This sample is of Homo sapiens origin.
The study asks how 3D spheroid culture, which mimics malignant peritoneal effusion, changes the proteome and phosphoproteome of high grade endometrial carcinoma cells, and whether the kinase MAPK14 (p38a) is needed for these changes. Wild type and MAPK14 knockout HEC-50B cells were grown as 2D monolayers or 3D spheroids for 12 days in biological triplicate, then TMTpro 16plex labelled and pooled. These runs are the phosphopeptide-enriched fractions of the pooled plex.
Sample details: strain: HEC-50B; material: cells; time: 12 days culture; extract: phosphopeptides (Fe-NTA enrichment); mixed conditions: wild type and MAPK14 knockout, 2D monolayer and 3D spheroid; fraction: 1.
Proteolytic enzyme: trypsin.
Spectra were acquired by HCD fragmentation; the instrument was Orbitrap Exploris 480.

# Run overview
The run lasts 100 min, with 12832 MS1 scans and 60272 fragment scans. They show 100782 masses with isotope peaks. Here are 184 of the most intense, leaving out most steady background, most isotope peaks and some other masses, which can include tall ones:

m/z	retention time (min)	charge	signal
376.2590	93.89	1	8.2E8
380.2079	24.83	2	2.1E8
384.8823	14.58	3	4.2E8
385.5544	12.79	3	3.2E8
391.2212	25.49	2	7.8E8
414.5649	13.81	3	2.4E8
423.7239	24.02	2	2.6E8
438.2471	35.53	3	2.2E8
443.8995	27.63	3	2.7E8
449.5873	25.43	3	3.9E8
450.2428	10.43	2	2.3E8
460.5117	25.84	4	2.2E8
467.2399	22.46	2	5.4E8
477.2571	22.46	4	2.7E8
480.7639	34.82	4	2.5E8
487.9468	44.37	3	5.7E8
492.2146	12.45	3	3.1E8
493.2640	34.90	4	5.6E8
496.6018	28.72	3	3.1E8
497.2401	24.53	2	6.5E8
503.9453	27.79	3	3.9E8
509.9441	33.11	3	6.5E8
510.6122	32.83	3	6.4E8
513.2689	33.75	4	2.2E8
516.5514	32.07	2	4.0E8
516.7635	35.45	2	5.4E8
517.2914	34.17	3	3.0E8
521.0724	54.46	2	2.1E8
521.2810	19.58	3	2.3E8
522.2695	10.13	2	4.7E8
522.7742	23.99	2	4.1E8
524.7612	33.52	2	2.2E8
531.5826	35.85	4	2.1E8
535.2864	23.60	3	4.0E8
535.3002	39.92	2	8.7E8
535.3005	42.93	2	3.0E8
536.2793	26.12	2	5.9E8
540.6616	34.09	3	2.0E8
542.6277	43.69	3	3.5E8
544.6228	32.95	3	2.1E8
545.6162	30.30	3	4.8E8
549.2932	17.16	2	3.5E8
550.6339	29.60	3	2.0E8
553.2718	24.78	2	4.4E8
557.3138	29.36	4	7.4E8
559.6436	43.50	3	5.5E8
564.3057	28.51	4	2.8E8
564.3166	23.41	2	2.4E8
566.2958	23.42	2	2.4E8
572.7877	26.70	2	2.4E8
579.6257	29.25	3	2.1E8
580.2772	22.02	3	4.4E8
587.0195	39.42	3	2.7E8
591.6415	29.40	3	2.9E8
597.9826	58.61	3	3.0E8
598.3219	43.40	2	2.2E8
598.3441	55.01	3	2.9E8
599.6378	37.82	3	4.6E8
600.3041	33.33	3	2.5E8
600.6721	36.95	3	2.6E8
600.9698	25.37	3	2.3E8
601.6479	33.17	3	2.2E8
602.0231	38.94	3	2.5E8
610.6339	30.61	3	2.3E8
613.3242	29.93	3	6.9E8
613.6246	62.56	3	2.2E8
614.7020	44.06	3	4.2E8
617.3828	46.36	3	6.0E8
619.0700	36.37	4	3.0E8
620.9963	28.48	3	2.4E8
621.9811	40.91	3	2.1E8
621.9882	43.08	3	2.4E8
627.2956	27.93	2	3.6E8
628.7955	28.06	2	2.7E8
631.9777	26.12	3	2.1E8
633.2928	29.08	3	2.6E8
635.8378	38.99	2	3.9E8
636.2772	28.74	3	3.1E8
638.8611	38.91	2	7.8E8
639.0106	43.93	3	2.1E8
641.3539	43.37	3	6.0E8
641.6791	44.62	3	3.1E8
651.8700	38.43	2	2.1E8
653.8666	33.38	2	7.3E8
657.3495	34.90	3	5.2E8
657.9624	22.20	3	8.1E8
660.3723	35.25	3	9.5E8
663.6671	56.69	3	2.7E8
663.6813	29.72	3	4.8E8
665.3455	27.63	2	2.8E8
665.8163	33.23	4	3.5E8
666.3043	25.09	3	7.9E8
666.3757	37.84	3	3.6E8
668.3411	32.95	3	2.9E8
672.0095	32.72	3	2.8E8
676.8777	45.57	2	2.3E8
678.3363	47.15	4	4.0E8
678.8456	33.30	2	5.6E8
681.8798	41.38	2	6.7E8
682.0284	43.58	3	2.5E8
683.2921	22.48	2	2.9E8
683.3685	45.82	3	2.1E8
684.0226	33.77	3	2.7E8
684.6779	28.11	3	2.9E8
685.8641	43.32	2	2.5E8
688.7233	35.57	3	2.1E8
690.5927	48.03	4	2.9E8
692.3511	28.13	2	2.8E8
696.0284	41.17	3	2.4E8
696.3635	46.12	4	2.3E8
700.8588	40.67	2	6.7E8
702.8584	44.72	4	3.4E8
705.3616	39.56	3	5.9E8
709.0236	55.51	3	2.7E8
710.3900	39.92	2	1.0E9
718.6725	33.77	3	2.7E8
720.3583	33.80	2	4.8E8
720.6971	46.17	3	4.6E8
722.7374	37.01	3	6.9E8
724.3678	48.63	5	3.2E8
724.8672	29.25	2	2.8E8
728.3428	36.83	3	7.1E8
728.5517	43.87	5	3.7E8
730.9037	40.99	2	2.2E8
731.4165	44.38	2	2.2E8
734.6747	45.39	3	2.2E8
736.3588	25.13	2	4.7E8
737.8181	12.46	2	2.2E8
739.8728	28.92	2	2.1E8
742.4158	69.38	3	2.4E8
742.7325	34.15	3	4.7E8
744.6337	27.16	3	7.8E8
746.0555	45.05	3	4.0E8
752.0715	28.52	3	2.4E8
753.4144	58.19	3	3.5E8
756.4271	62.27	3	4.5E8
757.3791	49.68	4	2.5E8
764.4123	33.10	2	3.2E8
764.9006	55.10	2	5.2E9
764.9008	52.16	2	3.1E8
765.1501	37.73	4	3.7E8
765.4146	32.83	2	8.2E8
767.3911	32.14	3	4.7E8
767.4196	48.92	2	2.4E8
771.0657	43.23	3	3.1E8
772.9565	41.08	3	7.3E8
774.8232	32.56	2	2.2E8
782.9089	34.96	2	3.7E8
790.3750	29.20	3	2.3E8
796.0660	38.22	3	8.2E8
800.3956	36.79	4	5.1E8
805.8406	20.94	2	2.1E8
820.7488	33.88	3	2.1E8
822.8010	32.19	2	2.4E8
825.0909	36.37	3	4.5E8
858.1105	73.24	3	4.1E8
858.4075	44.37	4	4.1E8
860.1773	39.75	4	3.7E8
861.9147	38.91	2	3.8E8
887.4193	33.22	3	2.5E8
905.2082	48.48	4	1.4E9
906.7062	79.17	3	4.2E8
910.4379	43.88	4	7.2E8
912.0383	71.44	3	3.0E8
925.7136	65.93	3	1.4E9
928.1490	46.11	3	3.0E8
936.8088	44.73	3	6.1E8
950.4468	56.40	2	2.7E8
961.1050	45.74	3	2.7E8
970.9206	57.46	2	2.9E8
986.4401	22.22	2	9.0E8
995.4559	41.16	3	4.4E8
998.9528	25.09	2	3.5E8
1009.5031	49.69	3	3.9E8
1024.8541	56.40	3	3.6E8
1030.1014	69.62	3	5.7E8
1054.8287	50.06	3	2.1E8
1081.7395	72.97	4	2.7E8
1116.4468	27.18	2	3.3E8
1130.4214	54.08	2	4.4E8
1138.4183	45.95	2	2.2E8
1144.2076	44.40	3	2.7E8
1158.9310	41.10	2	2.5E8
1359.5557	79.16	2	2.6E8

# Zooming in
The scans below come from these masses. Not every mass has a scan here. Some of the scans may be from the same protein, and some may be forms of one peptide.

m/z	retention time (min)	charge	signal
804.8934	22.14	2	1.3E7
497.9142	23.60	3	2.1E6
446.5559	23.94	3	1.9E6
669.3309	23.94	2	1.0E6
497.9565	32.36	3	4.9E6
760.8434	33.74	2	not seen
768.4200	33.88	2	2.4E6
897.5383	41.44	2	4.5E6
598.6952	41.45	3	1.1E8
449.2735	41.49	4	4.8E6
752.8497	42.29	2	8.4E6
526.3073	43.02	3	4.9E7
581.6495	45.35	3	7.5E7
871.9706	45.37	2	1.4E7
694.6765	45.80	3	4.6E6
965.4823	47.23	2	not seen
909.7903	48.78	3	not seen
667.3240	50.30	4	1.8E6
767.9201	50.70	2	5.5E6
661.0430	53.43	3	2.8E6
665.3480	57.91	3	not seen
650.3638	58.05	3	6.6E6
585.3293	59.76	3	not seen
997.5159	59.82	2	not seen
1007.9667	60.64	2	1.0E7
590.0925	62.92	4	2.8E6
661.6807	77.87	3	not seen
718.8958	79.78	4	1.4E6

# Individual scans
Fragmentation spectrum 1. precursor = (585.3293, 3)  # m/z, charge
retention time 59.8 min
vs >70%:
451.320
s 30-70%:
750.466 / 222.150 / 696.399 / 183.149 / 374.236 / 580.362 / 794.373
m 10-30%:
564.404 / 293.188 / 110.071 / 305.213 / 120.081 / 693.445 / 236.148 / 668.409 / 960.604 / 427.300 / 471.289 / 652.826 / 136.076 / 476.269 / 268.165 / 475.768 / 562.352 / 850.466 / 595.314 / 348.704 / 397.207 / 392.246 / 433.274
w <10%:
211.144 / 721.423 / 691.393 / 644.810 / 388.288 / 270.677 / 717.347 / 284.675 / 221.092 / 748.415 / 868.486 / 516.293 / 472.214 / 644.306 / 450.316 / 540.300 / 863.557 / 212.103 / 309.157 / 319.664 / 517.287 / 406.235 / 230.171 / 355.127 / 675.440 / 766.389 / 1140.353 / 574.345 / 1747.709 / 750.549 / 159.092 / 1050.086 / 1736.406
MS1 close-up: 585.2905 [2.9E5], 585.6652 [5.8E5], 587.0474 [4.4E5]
Ion assignments:
268.165 int(PLG)
305.213 whole tag
397.207 int(PLGE)
451.320 y1+
471.289 b2-H3PO4+
472.214 b1+
564.404 y2+
675.440 y3-H2O+
693.445 y3+
696.399 b4-H3PO4+
750.466 y4+
794.373 b4+
863.557 y5+
960.604 y6+
Best match: [TMTpro]-S[Phospho]PPQPLGELK[TMTpro]
Est. probability: 99%
Could also be: none close

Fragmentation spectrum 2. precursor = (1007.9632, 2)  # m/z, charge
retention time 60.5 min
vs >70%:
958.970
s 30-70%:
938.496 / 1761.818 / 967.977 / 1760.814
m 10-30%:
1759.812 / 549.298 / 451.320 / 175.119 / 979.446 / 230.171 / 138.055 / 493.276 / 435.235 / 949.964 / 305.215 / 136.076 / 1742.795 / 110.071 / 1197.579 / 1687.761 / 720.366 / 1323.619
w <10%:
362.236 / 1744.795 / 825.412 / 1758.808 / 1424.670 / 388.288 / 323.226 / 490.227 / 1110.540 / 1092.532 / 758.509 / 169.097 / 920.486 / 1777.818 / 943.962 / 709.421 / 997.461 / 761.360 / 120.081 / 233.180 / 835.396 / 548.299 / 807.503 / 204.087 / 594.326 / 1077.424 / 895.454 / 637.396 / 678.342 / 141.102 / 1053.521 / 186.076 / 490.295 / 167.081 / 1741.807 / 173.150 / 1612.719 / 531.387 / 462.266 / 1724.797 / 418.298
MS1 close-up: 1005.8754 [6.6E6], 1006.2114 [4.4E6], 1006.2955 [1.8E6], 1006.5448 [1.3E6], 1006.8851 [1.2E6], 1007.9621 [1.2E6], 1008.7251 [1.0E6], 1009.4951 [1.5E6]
Ion assignments:
120.081 imm F
175.119 y1+
305.215 whole tag
362.236 b1+
462.266 y4+
493.276 b2+
549.298 y5+
594.326 b3+
678.342 y6+
720.366 b5-H3PO4+
825.412 y7+
920.486 y8-H2O+
938.496 y8+
958.970 p-H3PO4++
979.446 b8-H3PO4+
1053.521 y9+
1077.424 b8+
1092.532 b9-H3PO4+
1110.540 y10+
1197.579 y11+
1323.619 y13-H3PO4+
1424.670 y14-H3PO4+
Best match: [TMTpro]-GMTGS[Phospho]SGDIFESSSLR
Est. probability: 95%
Could also be: none close

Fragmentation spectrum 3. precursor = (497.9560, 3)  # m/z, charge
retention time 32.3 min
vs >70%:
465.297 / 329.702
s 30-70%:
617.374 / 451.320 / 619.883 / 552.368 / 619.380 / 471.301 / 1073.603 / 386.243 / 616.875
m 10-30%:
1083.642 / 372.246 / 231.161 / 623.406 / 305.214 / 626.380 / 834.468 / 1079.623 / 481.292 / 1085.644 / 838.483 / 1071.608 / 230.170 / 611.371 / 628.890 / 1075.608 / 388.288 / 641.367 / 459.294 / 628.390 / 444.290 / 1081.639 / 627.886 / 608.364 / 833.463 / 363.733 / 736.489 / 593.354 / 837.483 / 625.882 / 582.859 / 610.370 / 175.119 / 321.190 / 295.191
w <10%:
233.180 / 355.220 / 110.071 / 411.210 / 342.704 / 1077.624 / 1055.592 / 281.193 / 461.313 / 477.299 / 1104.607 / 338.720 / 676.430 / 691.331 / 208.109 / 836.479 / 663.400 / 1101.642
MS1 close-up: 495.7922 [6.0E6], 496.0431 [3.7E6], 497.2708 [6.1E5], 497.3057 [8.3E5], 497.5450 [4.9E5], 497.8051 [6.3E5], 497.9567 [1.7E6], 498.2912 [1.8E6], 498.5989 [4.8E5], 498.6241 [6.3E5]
Ion assignments:
231.161 b1++
295.191 b2++
305.214 whole tag
329.702 b3-H3PO4++
386.243 b4-H3PO4++
451.320 y1+
461.313 b1+
465.297 p-H3PO4+++
552.368 y2+
623.406 y3+
736.489 y4+
Best match: [TMTpro]-RQS[Phospho]LATK[TMTpro]
Est. probability: 99%
Could also be: none close

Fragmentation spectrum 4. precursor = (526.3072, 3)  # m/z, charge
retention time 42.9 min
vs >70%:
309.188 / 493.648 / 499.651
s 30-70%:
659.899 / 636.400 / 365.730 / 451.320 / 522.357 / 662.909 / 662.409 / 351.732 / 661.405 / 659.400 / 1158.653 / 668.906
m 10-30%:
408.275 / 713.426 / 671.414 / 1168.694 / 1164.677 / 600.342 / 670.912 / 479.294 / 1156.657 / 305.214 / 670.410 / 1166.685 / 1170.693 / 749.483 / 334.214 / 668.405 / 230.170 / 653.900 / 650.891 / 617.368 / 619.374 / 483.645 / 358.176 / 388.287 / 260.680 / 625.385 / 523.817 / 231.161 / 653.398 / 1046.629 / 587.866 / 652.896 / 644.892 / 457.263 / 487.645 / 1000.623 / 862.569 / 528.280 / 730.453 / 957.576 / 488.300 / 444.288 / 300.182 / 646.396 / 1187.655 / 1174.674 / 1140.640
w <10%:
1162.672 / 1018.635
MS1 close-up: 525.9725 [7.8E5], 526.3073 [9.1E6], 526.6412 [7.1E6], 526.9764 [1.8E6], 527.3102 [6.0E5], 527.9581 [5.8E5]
Ion assignments:
231.161 b1++
305.214 whole tag
309.188 b3-H3PO4++
358.176 b3++
365.730 b4-H3PO4++
451.320 y1+
479.294 b6-H3PO4++
493.648 p-H3PO4+++
522.357 y2+
528.280 b6++
617.368 b3-H3PO4+
619.374 y3-NH3+
636.400 y3+
730.453 b4-H3PO4+
749.483 y4+
862.569 y5+
957.576 b6-H3PO4+
Best match: [TMTpro]-RSS[Phospho]LLNAK[TMTpro]
Est. probability: 45%
Could also be: [TMTpro]-RSS[Phospho]ILNAK[TMTpro], probability 45%; [TMTpro]-RS[Phospho]SLLNAK[TMTpro], probability 10%

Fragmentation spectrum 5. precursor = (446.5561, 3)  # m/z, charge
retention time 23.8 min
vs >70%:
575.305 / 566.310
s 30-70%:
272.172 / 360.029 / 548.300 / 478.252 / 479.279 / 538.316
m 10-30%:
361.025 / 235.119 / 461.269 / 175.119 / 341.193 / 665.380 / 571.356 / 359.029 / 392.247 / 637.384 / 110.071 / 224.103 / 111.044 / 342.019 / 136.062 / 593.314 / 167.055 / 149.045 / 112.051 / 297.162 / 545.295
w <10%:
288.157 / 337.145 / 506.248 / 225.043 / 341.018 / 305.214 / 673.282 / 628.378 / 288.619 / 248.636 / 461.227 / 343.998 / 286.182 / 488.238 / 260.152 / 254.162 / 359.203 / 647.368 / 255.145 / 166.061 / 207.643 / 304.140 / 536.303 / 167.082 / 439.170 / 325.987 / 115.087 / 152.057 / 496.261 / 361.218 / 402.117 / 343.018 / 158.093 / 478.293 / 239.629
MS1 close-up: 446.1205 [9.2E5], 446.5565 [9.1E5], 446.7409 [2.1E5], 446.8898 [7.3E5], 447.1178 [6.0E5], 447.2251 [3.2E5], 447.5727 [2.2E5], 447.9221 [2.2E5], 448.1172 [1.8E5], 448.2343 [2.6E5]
Ion assignments:
110.071 imm H
158.093 y1-NH3+
175.119 y1+
235.119 int(PH)
239.629 y4-H3PO4++
254.162 y2-H2O+
255.145 y2-NH3+
272.172 y2+
288.157 y5-H3PO4++
288.619 y4++
305.214 whole tag
337.145 y5++
341.193 y3-H3PO4+
392.247 b1+
402.117 int(PHS[Phospho])
439.170 y3+
461.269 b2-H2O+
478.252 y4-H3PO4+
479.279 b2+
538.316 a3+
548.300 b3-H2O+
566.310 b3+
575.305 y5-H3PO4+
637.384 a4+
647.368 b4-H2O+
665.380 b4+
673.282 y5+
Best match: [TMTpro]-SSSVPHS[Phospho]PR
Est. probability: 99%
Could also be: none close

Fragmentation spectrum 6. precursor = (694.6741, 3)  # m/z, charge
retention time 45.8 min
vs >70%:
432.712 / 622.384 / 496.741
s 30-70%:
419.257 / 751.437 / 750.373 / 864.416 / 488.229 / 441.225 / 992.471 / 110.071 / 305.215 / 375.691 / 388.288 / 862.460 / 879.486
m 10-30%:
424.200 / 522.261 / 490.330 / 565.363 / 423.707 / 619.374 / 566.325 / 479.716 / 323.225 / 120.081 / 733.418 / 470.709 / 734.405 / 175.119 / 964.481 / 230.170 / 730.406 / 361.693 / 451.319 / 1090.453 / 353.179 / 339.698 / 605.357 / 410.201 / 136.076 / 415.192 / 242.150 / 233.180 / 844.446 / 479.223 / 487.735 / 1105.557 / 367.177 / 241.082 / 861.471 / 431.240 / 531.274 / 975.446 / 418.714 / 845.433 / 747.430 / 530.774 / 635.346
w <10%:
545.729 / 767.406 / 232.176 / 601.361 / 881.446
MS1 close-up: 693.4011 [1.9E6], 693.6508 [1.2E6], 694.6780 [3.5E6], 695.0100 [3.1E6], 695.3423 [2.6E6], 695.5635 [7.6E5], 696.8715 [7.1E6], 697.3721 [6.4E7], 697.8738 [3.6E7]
Ion assignments:
120.081 imm F
305.215 whole tag
419.257 b1+
431.240 y5-H2O++
565.363 y2+
566.325 b2+
601.361 int(EGK[TMTpro]-H2O)
605.357 y3-NH3+
619.374 int(EGK[TMTpro])
622.384 y3+
635.346 b3-H3PO4+
733.418 y4-H2O+
734.405 y4-NH3+
747.430 int(QEGK[TMTpro])
750.373 b4-H3PO4+
861.471 y5-H2O+
862.460 y5-NH3+
864.416 b5-H3PO4+
879.486 y5+
992.471 b6-H3PO4+
1090.453 b6+
1105.557 b7-H3PO4+
Best match: [TMTpro]-NFS[Phospho]DNQLQEGK[TMTpro]N
Est. probability: 99%
Could also be: none close

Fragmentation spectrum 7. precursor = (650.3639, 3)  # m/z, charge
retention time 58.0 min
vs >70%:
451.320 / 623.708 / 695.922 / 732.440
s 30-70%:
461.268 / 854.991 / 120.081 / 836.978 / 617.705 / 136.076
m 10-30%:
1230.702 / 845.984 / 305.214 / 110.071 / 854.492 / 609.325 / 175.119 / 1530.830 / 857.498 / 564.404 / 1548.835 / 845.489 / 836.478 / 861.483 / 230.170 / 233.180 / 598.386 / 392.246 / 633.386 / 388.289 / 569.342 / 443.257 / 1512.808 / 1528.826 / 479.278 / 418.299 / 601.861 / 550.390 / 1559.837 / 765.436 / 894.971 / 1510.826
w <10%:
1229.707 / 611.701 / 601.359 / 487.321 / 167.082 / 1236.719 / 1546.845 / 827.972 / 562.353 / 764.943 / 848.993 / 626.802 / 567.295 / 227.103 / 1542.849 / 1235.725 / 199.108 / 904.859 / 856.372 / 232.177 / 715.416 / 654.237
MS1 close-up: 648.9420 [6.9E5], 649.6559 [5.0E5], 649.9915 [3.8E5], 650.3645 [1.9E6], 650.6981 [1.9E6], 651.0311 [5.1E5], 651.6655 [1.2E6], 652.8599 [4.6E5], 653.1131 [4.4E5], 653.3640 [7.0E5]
Ion assignments:
120.081 imm F
175.119 y1+
305.214 whole tag
392.246 b1+
461.268 b2-H3PO4+
609.325 b5++
617.705 p-H3PO4+++
695.922 y9++
715.416 y6-NH3+
732.440 y6+
861.483 y7+
Best match: [TMTpro]-SS[Phospho]PK[TMTpro]EPLLFSR
Est. probability: 55%
Could also be: none close

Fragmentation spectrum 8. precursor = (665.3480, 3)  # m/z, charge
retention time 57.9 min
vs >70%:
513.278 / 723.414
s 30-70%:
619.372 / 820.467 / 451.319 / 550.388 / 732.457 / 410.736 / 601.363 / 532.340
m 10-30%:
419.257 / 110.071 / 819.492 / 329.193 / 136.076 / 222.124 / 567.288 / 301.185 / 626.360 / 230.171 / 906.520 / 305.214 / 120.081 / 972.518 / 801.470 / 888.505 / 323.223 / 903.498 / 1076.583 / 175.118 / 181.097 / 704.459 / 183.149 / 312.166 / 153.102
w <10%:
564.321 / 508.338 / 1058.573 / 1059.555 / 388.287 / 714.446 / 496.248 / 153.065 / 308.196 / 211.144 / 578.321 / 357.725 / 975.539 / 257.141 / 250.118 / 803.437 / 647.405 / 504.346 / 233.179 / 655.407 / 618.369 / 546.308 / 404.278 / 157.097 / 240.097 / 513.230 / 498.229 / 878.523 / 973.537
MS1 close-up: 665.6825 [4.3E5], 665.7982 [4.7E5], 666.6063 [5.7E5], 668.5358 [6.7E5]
Ion assignments:
175.118 y1+
183.149 int(PL-CO)
211.144 int(PL)
257.141 y5++
305.214 whole tag
308.196 int(PPL)
312.166 y3-NH3+
329.193 y3+
410.736 y8++
419.257 b1+
496.248 y5-NH3+
504.346 a2+
513.278 y5+
532.340 b2+
601.363 b3-H2O+
619.372 b3+
626.360 y6+
704.459 a4+
714.446 b4-H2O+
723.414 y7+
732.457 b4+
803.437 y8-NH3+
819.492 b5+
820.467 y8+
878.523 a6+
888.505 b6-H2O+
903.498 y9-H3PO4+
906.520 b6+
975.539 b7-H2O+
1076.583 b8-H3PO4+
Best match: [TMTpro]-NLSLSSST[Phospho]PPLPSPGR
Est. probability: 75%
Could also be: [TMTpro]-NLSLSSS[Phospho]TPPLPSPGR, probability 20%
The site of the modification is ambiguous.

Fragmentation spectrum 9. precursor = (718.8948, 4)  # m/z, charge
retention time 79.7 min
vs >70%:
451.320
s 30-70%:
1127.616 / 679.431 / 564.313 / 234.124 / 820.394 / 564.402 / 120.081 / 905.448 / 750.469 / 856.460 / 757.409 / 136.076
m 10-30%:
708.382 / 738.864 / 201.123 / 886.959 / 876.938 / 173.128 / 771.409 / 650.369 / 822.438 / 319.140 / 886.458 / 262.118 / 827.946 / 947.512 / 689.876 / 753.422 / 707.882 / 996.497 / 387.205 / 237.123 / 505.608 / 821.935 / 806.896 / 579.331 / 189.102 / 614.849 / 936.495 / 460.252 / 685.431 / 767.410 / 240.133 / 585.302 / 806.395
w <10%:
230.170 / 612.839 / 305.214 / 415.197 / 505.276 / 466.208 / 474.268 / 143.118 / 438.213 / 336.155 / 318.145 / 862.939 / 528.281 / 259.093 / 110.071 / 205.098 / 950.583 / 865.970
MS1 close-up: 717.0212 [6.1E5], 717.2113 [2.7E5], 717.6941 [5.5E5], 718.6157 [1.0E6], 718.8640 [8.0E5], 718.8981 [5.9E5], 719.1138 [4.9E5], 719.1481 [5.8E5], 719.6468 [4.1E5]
Ion assignments:
136.076 imm Y
173.128 int(IS-CO)
201.123 int(IS)
305.214 whole tag
318.145 int(PGY)
415.197 int(PPGY)
451.320 y1+
474.268 b5++
528.281 int(PPGYL)
564.313 b7-H3PO4++
564.402 y2+
585.302 int(PPGYLG)
612.839 b8-H3PO4++
679.431 y3+
689.876 b10-H3PO4++
738.864 b10++
750.469 y4+
753.422 b3+
771.409 b11-H3PO4++
820.394 b11++
827.946 b12-H3PO4++
856.460 b13-H3PO4++
876.938 b12++
905.448 b13++
950.583 y6+
996.497 b15-H2O++
1127.616 b7-H3PO4+
Best match: [TMTpro]-YREPPPT[Phospho]PPGYLGISLADLK[TMTpro]
Est. probability: 99%
Could also be: none close

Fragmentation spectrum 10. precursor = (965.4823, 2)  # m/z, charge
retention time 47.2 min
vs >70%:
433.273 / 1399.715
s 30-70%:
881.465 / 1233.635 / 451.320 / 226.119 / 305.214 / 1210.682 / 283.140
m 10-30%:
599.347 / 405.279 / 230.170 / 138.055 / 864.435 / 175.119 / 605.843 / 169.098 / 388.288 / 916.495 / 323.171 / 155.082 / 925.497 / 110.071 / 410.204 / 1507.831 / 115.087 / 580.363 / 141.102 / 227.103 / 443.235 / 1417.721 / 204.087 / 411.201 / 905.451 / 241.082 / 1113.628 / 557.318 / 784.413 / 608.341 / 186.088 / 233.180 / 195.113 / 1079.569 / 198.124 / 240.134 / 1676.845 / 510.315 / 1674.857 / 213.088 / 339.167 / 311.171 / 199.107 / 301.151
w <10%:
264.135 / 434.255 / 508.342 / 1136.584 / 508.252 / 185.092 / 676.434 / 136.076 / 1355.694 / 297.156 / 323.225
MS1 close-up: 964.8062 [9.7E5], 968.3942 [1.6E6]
Ion assignments:
175.119 y1+
305.214 whole tag
405.279 a1+
433.273 b1+
443.235 y4+
599.347 b3-H3PO4+
784.413 y7+
864.435 y8-NH3+
881.465 y8+
916.495 p-H3PO4++
1079.569 y10+
1136.584 y11+
1233.635 y12+
1399.715 y14-H3PO4+
Best match: [TMTpro]-QPS[Phospho]PGPTPPPFPGNR
Est. probability: 99%
Could also be: none close

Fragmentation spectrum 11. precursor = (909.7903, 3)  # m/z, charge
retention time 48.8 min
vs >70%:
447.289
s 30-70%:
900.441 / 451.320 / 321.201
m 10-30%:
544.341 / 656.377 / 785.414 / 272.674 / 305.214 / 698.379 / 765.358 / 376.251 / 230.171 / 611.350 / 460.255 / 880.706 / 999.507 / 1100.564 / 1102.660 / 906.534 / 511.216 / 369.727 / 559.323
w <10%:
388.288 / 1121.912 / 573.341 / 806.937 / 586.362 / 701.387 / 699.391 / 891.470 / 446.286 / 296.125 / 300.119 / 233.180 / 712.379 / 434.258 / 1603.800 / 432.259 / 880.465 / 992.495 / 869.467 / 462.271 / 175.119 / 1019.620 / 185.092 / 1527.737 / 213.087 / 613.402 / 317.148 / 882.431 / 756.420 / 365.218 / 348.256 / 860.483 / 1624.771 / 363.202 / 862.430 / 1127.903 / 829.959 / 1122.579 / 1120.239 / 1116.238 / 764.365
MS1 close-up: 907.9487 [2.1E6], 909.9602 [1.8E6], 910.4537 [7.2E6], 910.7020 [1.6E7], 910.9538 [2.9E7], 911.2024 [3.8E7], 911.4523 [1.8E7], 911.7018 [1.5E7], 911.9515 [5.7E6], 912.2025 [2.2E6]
Ion assignments:
185.092 int(PD-CO)
213.087 int(PD)
300.119 int(PDS)
305.214 whole tag
317.148 int(SQT)
348.256 a1+
363.202 int(APPP)
376.251 b1+
447.289 b2+
451.320 y1+
460.255 int(PPPPA)
544.341 b3+
573.341 int(PPPPAL)
611.350 y2+
698.379 y3+
764.365 y11++
785.414 y4+
862.430 y13-H3PO4++
882.431 y5-H2O+
900.441 y5+
906.534 b7+
999.507 y6+
1019.620 b8+
1100.564 y7+
1102.660 b9-H3PO4+
1527.737 y11+
Best match: [TMTpro]-AAPPPPALT[Phospho]PDSQTVDSSC[Carbamidomethyl]K[TMTpro]
Est. probability: 98%
Could also be: none close

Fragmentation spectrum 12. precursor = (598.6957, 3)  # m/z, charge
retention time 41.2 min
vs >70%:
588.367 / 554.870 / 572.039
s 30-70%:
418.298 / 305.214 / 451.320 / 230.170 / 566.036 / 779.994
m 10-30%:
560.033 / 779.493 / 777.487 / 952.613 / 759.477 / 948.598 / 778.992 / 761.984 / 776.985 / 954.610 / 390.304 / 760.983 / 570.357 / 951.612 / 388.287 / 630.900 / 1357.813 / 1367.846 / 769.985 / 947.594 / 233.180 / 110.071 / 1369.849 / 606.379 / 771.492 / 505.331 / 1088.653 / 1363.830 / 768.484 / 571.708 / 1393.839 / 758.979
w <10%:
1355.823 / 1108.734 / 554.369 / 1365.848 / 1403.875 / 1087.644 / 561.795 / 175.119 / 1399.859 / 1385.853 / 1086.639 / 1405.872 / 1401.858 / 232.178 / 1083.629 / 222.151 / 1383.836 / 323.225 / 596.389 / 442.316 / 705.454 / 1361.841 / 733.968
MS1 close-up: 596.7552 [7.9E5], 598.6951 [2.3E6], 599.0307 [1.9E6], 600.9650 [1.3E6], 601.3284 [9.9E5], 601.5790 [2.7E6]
Ion assignments:
305.214 whole tag
390.304 a1+
418.298 b1+
442.316 y2++
451.320 y1+
505.331 b2+
554.870 y4++
566.036 p-H3PO4+++
588.367 b3-H3PO4+
596.389 y5-H3PO4++
1108.734 y4+
Best match: [TMTpro]-LST[Phospho]PQK[TMTpro]K[TMTpro]
Est. probability: 99%
Could also be: none close

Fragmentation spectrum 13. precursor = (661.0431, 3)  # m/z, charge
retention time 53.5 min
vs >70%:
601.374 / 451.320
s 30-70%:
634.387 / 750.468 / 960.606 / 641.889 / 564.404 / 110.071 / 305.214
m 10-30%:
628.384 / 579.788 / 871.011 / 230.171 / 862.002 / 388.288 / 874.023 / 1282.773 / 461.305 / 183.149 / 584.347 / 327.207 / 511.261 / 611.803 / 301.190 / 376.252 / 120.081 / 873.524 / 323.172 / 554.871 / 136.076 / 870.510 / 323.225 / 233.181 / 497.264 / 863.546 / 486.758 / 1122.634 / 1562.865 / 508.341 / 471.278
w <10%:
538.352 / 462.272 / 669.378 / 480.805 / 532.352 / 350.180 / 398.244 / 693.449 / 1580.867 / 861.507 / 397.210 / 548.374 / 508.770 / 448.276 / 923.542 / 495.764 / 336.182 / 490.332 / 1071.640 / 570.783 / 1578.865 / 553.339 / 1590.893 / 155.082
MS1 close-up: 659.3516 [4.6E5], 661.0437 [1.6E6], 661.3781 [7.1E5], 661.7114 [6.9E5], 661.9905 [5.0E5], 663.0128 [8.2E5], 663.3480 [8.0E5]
Against scan 1, this peptide measures about 227.14 Da heavier. The peaks in common include scan 1's y1+, y2+, y3+, y4+, y5+ and y6+.
Ion assignments:
301.190 b3-H3PO4++
305.214 whole tag
323.172 int(PPQ)
350.180 b3++
376.252 b1+
397.210 int(PLGE)
398.244 b5-H3PO4++
451.320 y1+
462.272 b6-H3PO4++
480.805 y6++
511.261 b6++
532.352 b2+
564.404 y2+
601.374 b3-H3PO4+
628.384 p-H3PO4+++
641.889 y9++
693.449 y3+
750.468 y4+
863.546 y5+
923.542 b6-H3PO4+
960.606 y6+
1071.640 y7-NH3+
1282.773 y9+
Best match: [TMTpro]-ARS[Phospho]PPQPLGELK[TMTpro]
Est. probability: 99%
Could also be: none close

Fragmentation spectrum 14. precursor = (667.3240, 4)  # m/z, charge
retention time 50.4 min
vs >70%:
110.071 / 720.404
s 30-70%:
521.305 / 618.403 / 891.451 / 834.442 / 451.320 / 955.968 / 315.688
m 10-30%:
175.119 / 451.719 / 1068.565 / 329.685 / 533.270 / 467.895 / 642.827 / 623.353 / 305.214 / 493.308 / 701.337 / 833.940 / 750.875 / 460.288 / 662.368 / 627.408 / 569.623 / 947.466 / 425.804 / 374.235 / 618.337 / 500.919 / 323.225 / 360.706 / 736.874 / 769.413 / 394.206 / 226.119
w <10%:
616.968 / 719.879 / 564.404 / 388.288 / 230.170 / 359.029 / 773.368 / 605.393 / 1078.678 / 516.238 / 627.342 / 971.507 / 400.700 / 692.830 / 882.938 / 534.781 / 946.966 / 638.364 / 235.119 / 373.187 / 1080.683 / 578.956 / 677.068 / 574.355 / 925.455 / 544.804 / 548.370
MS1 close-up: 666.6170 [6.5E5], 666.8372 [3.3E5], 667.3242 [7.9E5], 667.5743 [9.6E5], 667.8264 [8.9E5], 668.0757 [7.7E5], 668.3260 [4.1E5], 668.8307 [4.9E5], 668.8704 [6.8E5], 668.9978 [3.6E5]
Ion assignments:
110.071 imm H
175.119 y1+
235.119 int(PH)
305.214 whole tag
329.685 b3-H3PO4++
360.706 y6++
394.206 b4-H3PO4++
451.719 b5-H3PO4++
460.288 y4+
516.238 b6-H3PO4++
521.305 b2-H3PO4+
534.781 y9++
623.353 y5+
642.827 p-H3PO4++++
662.368 y11++
701.337 b9-H3PO4++
719.879 y12++
720.404 y6+
750.875 b10-H3PO4++
769.413 y13++
833.940 y14++
834.442 y7+
882.938 y15-NH3++
891.451 y15++
946.966 y16-H2O++
947.466 y16-NH3++
955.968 y16++
971.507 y8+
1068.565 y9+
Best match: [TMTpro]-S[Phospho]FHEDEVDRVPHNPYATLR
Est. probability: 99%
Could also be: none close

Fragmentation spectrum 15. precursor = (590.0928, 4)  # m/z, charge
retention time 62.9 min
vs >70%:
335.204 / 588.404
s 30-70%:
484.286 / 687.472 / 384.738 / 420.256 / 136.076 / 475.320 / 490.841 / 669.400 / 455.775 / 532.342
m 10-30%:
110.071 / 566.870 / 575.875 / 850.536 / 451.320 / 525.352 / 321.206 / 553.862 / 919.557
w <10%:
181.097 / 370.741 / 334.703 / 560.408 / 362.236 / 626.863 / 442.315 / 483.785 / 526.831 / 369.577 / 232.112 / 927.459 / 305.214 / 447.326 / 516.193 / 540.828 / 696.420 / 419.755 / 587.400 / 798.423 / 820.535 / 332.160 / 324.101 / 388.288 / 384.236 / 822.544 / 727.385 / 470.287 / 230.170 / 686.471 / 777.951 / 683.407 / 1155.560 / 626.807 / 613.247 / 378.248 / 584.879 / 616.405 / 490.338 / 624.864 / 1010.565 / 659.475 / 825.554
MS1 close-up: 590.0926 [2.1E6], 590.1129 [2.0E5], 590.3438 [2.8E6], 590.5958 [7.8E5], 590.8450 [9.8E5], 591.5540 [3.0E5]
Ion assignments:
136.076 imm Y
305.214 whole tag
362.236 b1+
442.315 y2++
447.326 a2+
451.320 y1+
475.320 b2+
490.841 y3++
525.352 y4-H3PO4++
560.408 a3+
575.875 y5-H3PO4++
588.404 b3+
624.864 y5++
659.475 a4+
687.472 b4+
822.544 a5+
850.536 b5+
1010.565 b6+
Best match: [TMTpro]-GLIVYC[Carbamidomethyl]VTS[Phospho]PK[TMTpro]K[TMTpro]
Est. probability: 98%
Could also be: none close

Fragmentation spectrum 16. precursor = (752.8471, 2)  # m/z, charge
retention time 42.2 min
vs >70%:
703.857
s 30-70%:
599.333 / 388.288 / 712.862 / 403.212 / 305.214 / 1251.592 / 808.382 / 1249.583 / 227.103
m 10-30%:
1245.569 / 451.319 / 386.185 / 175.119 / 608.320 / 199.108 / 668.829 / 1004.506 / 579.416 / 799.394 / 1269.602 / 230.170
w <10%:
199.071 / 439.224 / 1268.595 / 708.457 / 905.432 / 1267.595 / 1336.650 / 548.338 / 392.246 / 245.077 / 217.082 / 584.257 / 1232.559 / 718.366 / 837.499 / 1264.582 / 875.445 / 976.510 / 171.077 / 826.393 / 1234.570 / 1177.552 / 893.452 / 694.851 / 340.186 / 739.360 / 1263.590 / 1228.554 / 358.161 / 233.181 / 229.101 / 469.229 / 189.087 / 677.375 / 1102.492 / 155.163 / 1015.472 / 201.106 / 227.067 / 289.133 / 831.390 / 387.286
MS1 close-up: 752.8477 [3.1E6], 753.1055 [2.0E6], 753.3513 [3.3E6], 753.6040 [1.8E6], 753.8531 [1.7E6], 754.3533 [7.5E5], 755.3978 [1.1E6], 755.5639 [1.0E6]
Ion assignments:
175.119 y1+
289.133 y2-NH3+
305.214 whole tag
386.185 y3-NH3+
392.246 b1+
403.212 y3+
599.333 y5+
608.320 b3+
703.857 p-H3PO4++
739.360 b4+
799.394 y7-H3PO4+
808.382 b5-H3PO4+
905.432 b6-H3PO4+
1004.506 b7-H3PO4+
1015.472 y9-H3PO4+
Best match: [TMTpro]-SSEMS[Phospho]PVPMR
Est. probability: 99%
Could also be: none close

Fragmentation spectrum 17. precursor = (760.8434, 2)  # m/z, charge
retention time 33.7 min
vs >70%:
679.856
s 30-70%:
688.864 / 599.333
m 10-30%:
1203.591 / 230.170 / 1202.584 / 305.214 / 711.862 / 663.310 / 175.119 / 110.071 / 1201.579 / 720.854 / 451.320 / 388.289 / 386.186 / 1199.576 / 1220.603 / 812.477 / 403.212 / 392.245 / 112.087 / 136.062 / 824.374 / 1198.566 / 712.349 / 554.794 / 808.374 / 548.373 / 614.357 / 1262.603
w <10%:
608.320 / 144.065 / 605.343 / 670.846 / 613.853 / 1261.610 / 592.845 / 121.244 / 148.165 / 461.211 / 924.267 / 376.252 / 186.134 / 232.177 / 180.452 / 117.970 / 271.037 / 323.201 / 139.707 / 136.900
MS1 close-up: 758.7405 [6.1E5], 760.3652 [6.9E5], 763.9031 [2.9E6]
Against scan 16, this peptide measures about 15.99 Da heavier. Recurring here: scan 16's b1+, b3+, y1+, y3+ and y5+.
Ion assignments:
112.087 imm R-NH3
175.119 y1+
305.214 whole tag
386.186 y3-NH3+
392.245 b1+
403.212 y3+
599.333 y5+
608.320 b3+
711.862 p-H3PO4++
824.374 b5-H3PO4+
Best match: [TMTpro]-SSEM[Oxidation]S[Phospho]PVPMR
Est. probability: 98%
Could also be: none close

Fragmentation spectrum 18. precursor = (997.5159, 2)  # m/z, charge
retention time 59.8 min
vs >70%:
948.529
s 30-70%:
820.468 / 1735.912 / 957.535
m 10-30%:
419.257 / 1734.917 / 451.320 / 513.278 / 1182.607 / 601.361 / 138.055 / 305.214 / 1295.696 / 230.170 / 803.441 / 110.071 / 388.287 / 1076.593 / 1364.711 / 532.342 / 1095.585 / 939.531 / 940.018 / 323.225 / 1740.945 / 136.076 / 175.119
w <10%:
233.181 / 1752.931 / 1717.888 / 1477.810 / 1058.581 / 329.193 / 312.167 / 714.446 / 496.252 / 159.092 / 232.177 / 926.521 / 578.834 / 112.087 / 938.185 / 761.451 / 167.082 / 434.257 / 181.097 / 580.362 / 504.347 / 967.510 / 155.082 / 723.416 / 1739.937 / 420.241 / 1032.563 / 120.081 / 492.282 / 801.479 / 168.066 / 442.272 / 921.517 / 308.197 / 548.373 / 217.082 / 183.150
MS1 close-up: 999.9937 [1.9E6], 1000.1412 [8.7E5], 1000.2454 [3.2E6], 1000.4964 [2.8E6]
Ion assignments:
112.087 imm R-NH3
155.082 int(PG)
175.119 y1+
305.214 whole tag
308.197 int(PPL)
312.167 y3-NH3+
329.193 y3+
419.257 b1+
492.282 int(PPLPS)
496.252 y5-NH3+
504.347 a2+
513.278 y5+
532.342 b2+
601.361 b3-H3PO4+
714.446 b4-H3PO4+
723.416 y7+
801.479 b5-H3PO4+
803.441 y8-NH3+
820.468 y8+
921.517 y9+
948.529 p-H3PO4++
1076.593 b8-H3PO4+
1095.585 y11+
1182.607 y12+
1295.696 y13+
1364.711 y14-H3PO4+
1477.810 y15-H3PO4+
Best match: [TMTpro]-NLS[Phospho]LSSSTPPLPSPGR
Est. probability: 99%
Could also be: none close

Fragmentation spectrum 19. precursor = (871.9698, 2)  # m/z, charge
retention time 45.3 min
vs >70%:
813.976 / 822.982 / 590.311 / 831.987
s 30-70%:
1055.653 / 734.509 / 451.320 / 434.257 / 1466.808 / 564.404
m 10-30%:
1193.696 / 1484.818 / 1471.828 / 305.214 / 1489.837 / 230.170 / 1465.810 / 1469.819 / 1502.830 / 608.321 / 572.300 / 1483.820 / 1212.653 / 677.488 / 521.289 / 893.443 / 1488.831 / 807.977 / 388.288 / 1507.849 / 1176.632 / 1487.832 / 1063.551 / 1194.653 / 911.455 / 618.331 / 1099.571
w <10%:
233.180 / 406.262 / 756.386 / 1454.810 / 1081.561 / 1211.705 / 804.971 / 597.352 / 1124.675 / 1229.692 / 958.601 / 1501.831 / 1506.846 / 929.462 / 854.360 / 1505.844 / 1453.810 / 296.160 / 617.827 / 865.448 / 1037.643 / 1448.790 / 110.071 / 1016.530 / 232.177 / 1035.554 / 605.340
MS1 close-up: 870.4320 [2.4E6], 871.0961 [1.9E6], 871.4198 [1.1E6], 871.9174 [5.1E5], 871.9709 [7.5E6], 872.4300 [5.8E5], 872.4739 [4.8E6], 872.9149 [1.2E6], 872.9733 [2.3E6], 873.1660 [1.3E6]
Ion assignments:
110.071 imm H
305.214 whole tag
406.262 a1+
434.257 b1+
451.320 y1+
521.289 b2+
564.404 y2+
590.311 b3-H3PO4+
605.340 int(PSHGLL)
677.488 y3+
734.509 y4+
822.982 p-H3PO4++
854.360 b5-H2O+
911.455 b6-H3PO4+
958.601 y6+
1037.643 y7-H2O+
1055.653 y7+
1081.561 b8-H3PO4+
1124.675 y8-H3PO4+
1194.653 b9-H3PO4+
1211.705 y9-H3PO4+
Best match: [TMTpro]-ESS[Phospho]PSHGLLK[TMTpro]
Est. probability: 99%
Could also be: none close

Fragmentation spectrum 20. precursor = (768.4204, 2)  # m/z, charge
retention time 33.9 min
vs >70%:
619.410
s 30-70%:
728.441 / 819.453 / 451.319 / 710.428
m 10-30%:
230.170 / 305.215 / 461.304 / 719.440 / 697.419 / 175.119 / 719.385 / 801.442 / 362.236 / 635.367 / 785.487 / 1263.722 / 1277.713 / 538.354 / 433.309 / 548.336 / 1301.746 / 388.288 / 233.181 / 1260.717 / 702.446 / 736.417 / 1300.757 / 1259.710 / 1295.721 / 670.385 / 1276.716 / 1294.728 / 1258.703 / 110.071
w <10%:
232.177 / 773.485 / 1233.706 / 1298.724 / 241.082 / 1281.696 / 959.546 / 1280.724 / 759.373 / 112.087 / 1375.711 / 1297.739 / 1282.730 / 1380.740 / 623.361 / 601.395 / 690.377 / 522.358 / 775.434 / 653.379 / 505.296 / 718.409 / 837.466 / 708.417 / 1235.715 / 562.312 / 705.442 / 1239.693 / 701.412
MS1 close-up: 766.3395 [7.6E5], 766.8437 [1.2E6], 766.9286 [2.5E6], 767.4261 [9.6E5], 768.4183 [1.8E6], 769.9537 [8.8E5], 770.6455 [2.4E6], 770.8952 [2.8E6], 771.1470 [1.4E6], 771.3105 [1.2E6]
Ion assignments:
305.215 whole tag
362.236 b1+
433.309 a2+
451.319 y1+
461.304 b2+
522.358 y2+
548.336 b3+
601.395 y3-H2O+
619.410 y3+
635.367 b4+
702.446 y4-H3PO4+
708.417 a5+
718.409 b5-H2O+
736.417 b5+
819.453 b6-H3PO4+
Best match: [TMTpro]-GVSSTT[Phospho]PAK[TMTpro]
Est. probability: 99%
Could also be: none close

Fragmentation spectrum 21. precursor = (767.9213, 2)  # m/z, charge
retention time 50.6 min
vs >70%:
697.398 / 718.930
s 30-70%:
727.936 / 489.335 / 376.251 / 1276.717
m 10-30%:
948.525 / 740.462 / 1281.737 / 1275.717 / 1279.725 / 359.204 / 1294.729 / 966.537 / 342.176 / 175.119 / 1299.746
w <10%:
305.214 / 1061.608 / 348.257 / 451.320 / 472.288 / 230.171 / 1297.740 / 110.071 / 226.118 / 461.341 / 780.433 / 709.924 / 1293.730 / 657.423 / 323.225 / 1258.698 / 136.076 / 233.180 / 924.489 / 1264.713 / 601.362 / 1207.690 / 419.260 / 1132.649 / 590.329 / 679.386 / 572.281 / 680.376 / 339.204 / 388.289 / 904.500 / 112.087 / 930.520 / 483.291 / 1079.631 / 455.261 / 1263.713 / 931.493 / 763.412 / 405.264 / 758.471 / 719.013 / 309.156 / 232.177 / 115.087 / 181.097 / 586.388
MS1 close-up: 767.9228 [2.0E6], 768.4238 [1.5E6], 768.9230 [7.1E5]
Ion assignments:
112.087 imm R-NH3
175.119 y1+
226.118 int(PQ)
305.214 whole tag
339.204 int(PQL)
342.176 y3-NH3+
348.257 a1+
359.204 y3+
376.251 b1+
455.261 y4-NH3+
461.341 a2+
472.288 y4+
489.335 b2+
586.388 b3+
657.423 b4+
679.386 y6-H2O+
680.376 y6-NH3+
697.398 y6+
718.930 p-H3PO4++
740.462 b5-H3PO4+
780.433 y7-H3PO4+
948.525 y9-H3PO4+
1061.608 y10-H3PO4+
Best match: [TMTpro]-ALPAT[Phospho]PQLPSR
Est. probability: 99%
Could also be: none close

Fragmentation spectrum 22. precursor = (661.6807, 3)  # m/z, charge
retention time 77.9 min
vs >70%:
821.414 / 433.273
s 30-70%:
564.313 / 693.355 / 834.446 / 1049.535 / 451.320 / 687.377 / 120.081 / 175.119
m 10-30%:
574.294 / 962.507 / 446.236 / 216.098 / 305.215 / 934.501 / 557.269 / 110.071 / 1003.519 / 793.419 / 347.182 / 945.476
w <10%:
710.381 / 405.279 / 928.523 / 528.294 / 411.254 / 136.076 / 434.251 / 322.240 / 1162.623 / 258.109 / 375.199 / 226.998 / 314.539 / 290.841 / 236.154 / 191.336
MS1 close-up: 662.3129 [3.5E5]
Ion assignments:
120.081 imm F
175.119 y1+
216.098 int(SQ)
258.109 int(EQ)
305.215 whole tag
375.199 y3+
405.279 a1+
433.273 b1+
446.236 y4+
557.269 y5-NH3+
564.313 b2+
574.294 y5+
687.377 y6+
693.355 b3+
793.419 a4+
821.414 b4+
834.446 y7+
934.501 b5+
945.476 y8-NH3+
962.507 y8+
1003.519 b6-H2O+
1049.535 y9+
1162.623 y10+
Best match: [TMTpro]-QMEQISQFLQAAER
Est. probability: 99%
Could also be: none close

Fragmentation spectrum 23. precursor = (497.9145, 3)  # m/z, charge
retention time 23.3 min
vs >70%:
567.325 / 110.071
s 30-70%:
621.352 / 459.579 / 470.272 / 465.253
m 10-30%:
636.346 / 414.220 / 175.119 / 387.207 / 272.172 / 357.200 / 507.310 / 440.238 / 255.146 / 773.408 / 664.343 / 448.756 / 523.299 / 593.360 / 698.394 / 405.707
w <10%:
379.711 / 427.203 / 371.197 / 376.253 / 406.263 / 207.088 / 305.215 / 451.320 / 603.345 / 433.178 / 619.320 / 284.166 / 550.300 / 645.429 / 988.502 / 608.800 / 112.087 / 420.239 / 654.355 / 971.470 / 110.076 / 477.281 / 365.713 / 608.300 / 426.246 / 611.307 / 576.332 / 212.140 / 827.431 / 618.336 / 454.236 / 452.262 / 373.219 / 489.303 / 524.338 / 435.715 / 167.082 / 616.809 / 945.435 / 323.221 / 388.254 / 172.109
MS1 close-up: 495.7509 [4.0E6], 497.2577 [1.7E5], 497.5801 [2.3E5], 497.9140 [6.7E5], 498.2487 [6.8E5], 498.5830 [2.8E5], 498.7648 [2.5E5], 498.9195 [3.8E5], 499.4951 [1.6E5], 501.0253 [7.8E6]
Ion assignments:
110.071 imm H
112.087 imm R-NH3
175.119 y1+
255.146 y2-NH3+
272.172 y2+
284.166 y5++
305.215 whole tag
371.197 b4-NH3++
373.219 y3+
379.711 b4++
387.207 y7-H3PO4++
406.263 b1+
414.220 b5-H3PO4++
452.262 y4-H2O+
465.253 p-H3PO4+++
470.272 y4+
489.303 b2-H2O+
507.310 b2+
550.300 y5-NH3+
567.325 y5+
593.360 a3+
603.345 b3-H2O+
621.352 b3+
636.346 y6-H3PO4+
773.408 y7-H3PO4+
827.431 b5-H3PO4+
988.502 y9-H3PO4+
Best match: [TMTpro]-TTNHS[Phospho]PPTPR
Est. probability: 99%
Could also be: none close

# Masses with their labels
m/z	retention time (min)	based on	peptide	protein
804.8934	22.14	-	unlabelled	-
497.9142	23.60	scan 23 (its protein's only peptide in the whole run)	[TMTpro]-TTNHS[Phospho]PPTPR	RIMS2 (rests on one peptide)
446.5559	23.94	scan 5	[TMTpro]-SSSVPHS[Phospho]PR	FRMD4B
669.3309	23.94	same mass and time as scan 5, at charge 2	[TMTpro]-SSSVPHS[Phospho]PR	FRMD4B
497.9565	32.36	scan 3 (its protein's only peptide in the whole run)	[TMTpro]-RQS[Phospho]LATK[TMTpro]	MYO1C (rests on one peptide)
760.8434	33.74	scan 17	[TMTpro]-SSEM[Oxidation]S[Phospho]PVPMR	RAPGEF6
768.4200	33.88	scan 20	[TMTpro]-GVSSTT[Phospho]PAK[TMTpro]	SCAF1
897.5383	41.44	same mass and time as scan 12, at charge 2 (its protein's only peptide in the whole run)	[TMTpro]-LST[Phospho]PQK[TMTpro]K[TMTpro]	LIMK2 (or a close relative) (rests on one peptide)
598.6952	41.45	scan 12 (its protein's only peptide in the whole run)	[TMTpro]-LST[Phospho]PQK[TMTpro]K[TMTpro]	LIMK2 (or a close relative) (rests on one peptide)
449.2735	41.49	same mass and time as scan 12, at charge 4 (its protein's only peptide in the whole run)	[TMTpro]-LST[Phospho]PQK[TMTpro]K[TMTpro]	LIMK2 (or a close relative) (rests on one peptide)
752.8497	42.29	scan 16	[TMTpro]-SSEMS[Phospho]PVPMR	RAPGEF6
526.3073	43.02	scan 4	[TMTpro]-RSS[Phospho]LLNAK[TMTpro] (site uncertain)	RAPGEF6 (or a close relative)
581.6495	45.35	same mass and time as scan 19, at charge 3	[TMTpro]-ESS[Phospho]PSHGLLK[TMTpro]	VCPIP1
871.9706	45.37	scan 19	[TMTpro]-ESS[Phospho]PSHGLLK[TMTpro]	VCPIP1
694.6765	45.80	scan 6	[TMTpro]-NFS[Phospho]DNQLQEGK[TMTpro]N	TAGLN2
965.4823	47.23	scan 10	[TMTpro]-QPS[Phospho]PGPTPPPFPGNR	WIPF1
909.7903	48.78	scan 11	[TMTpro]-AAPPPPALT[Phospho]PDSQTVDSSC[Carbamidomethyl]K[TMTpro]	SCAF1
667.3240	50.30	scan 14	[TMTpro]-S[Phospho]FHEDEVDRVPHNPYATLR	FRMD4B
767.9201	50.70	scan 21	[TMTpro]-ALPAT[Phospho]PQLPSR	WIPF1
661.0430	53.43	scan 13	[TMTpro]-ARS[Phospho]PPQPLGELK[TMTpro]	MISP3
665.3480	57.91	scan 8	[TMTpro]-NLSLSSST[Phospho]PPLPSPGR (site uncertain)	WIPF1
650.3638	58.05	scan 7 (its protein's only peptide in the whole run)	[TMTpro]-SS[Phospho]PK[TMTpro]EPLLFSR (uncertain)	LIMK2 (or a close relative), if the peptide is right (rests on one peptide)
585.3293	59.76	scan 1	[TMTpro]-S[Phospho]PPQPLGELK[TMTpro]	MISP3
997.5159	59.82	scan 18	[TMTpro]-NLS[Phospho]LSSSTPPLPSPGR	WIPF1
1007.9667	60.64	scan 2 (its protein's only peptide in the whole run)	[TMTpro]-GMTGS[Phospho]SGDIFESSSLR	ARHGAP6 (rests on one peptide)
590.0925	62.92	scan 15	[TMTpro]-GLIVYC[Carbamidomethyl]VTS[Phospho]PK[TMTpro]K[TMTpro]	RAPGEF6
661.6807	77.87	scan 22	[TMTpro]-QMEQISQFLQAAER	TAGLN2
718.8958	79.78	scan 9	[TMTpro]-YREPPPT[Phospho]PPGYLGISLADLK[TMTpro]	RAPGEF6

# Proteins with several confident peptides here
- Scans 1 and 13: 2 peptides of Uncharacterized protein MISP3 (MISP3, Q96FF7). These scans cover residues 89-100 of its 219 residues.
- Scans 4, 9, 15, 16 and 17: 4 peptides of Rap guanine nucleotide exchange factor 6 (RAPGEF6, Q8TEU7). These scans cover residues 1092-1099, 1153-1162, 1486-1497 and 1501-1520 of its 1601 residues. 1 of the peptides could also come from a close relative.
- Scans 5 and 14: 2 peptides of FERM domain-containing protein 4B (FRMD4B, Q9Y2L6). These scans cover residues 602-610 and 856-874 of its 1034 residues.
- Scans 6 and 22: 2 peptides of Transgelin-2 (TAGLN2, P37802). These scans cover residues 89-102 and 161-172 of its 199 residues.
- Scans 8, 10, 18 and 21: 3 peptides of WAS/WASL-interacting protein family member 1 (WIPF1, O43516). These scans cover residues 212-226, 338-353 and 394-404 of its 503 residues.
- Scans 11 and 20: 2 peptides of Splicing factor, arginine/serine-rich 19 (SCAF1, Q9H7N4). These scans cover residues 844-852 and 981-1000 of its 1312 residues.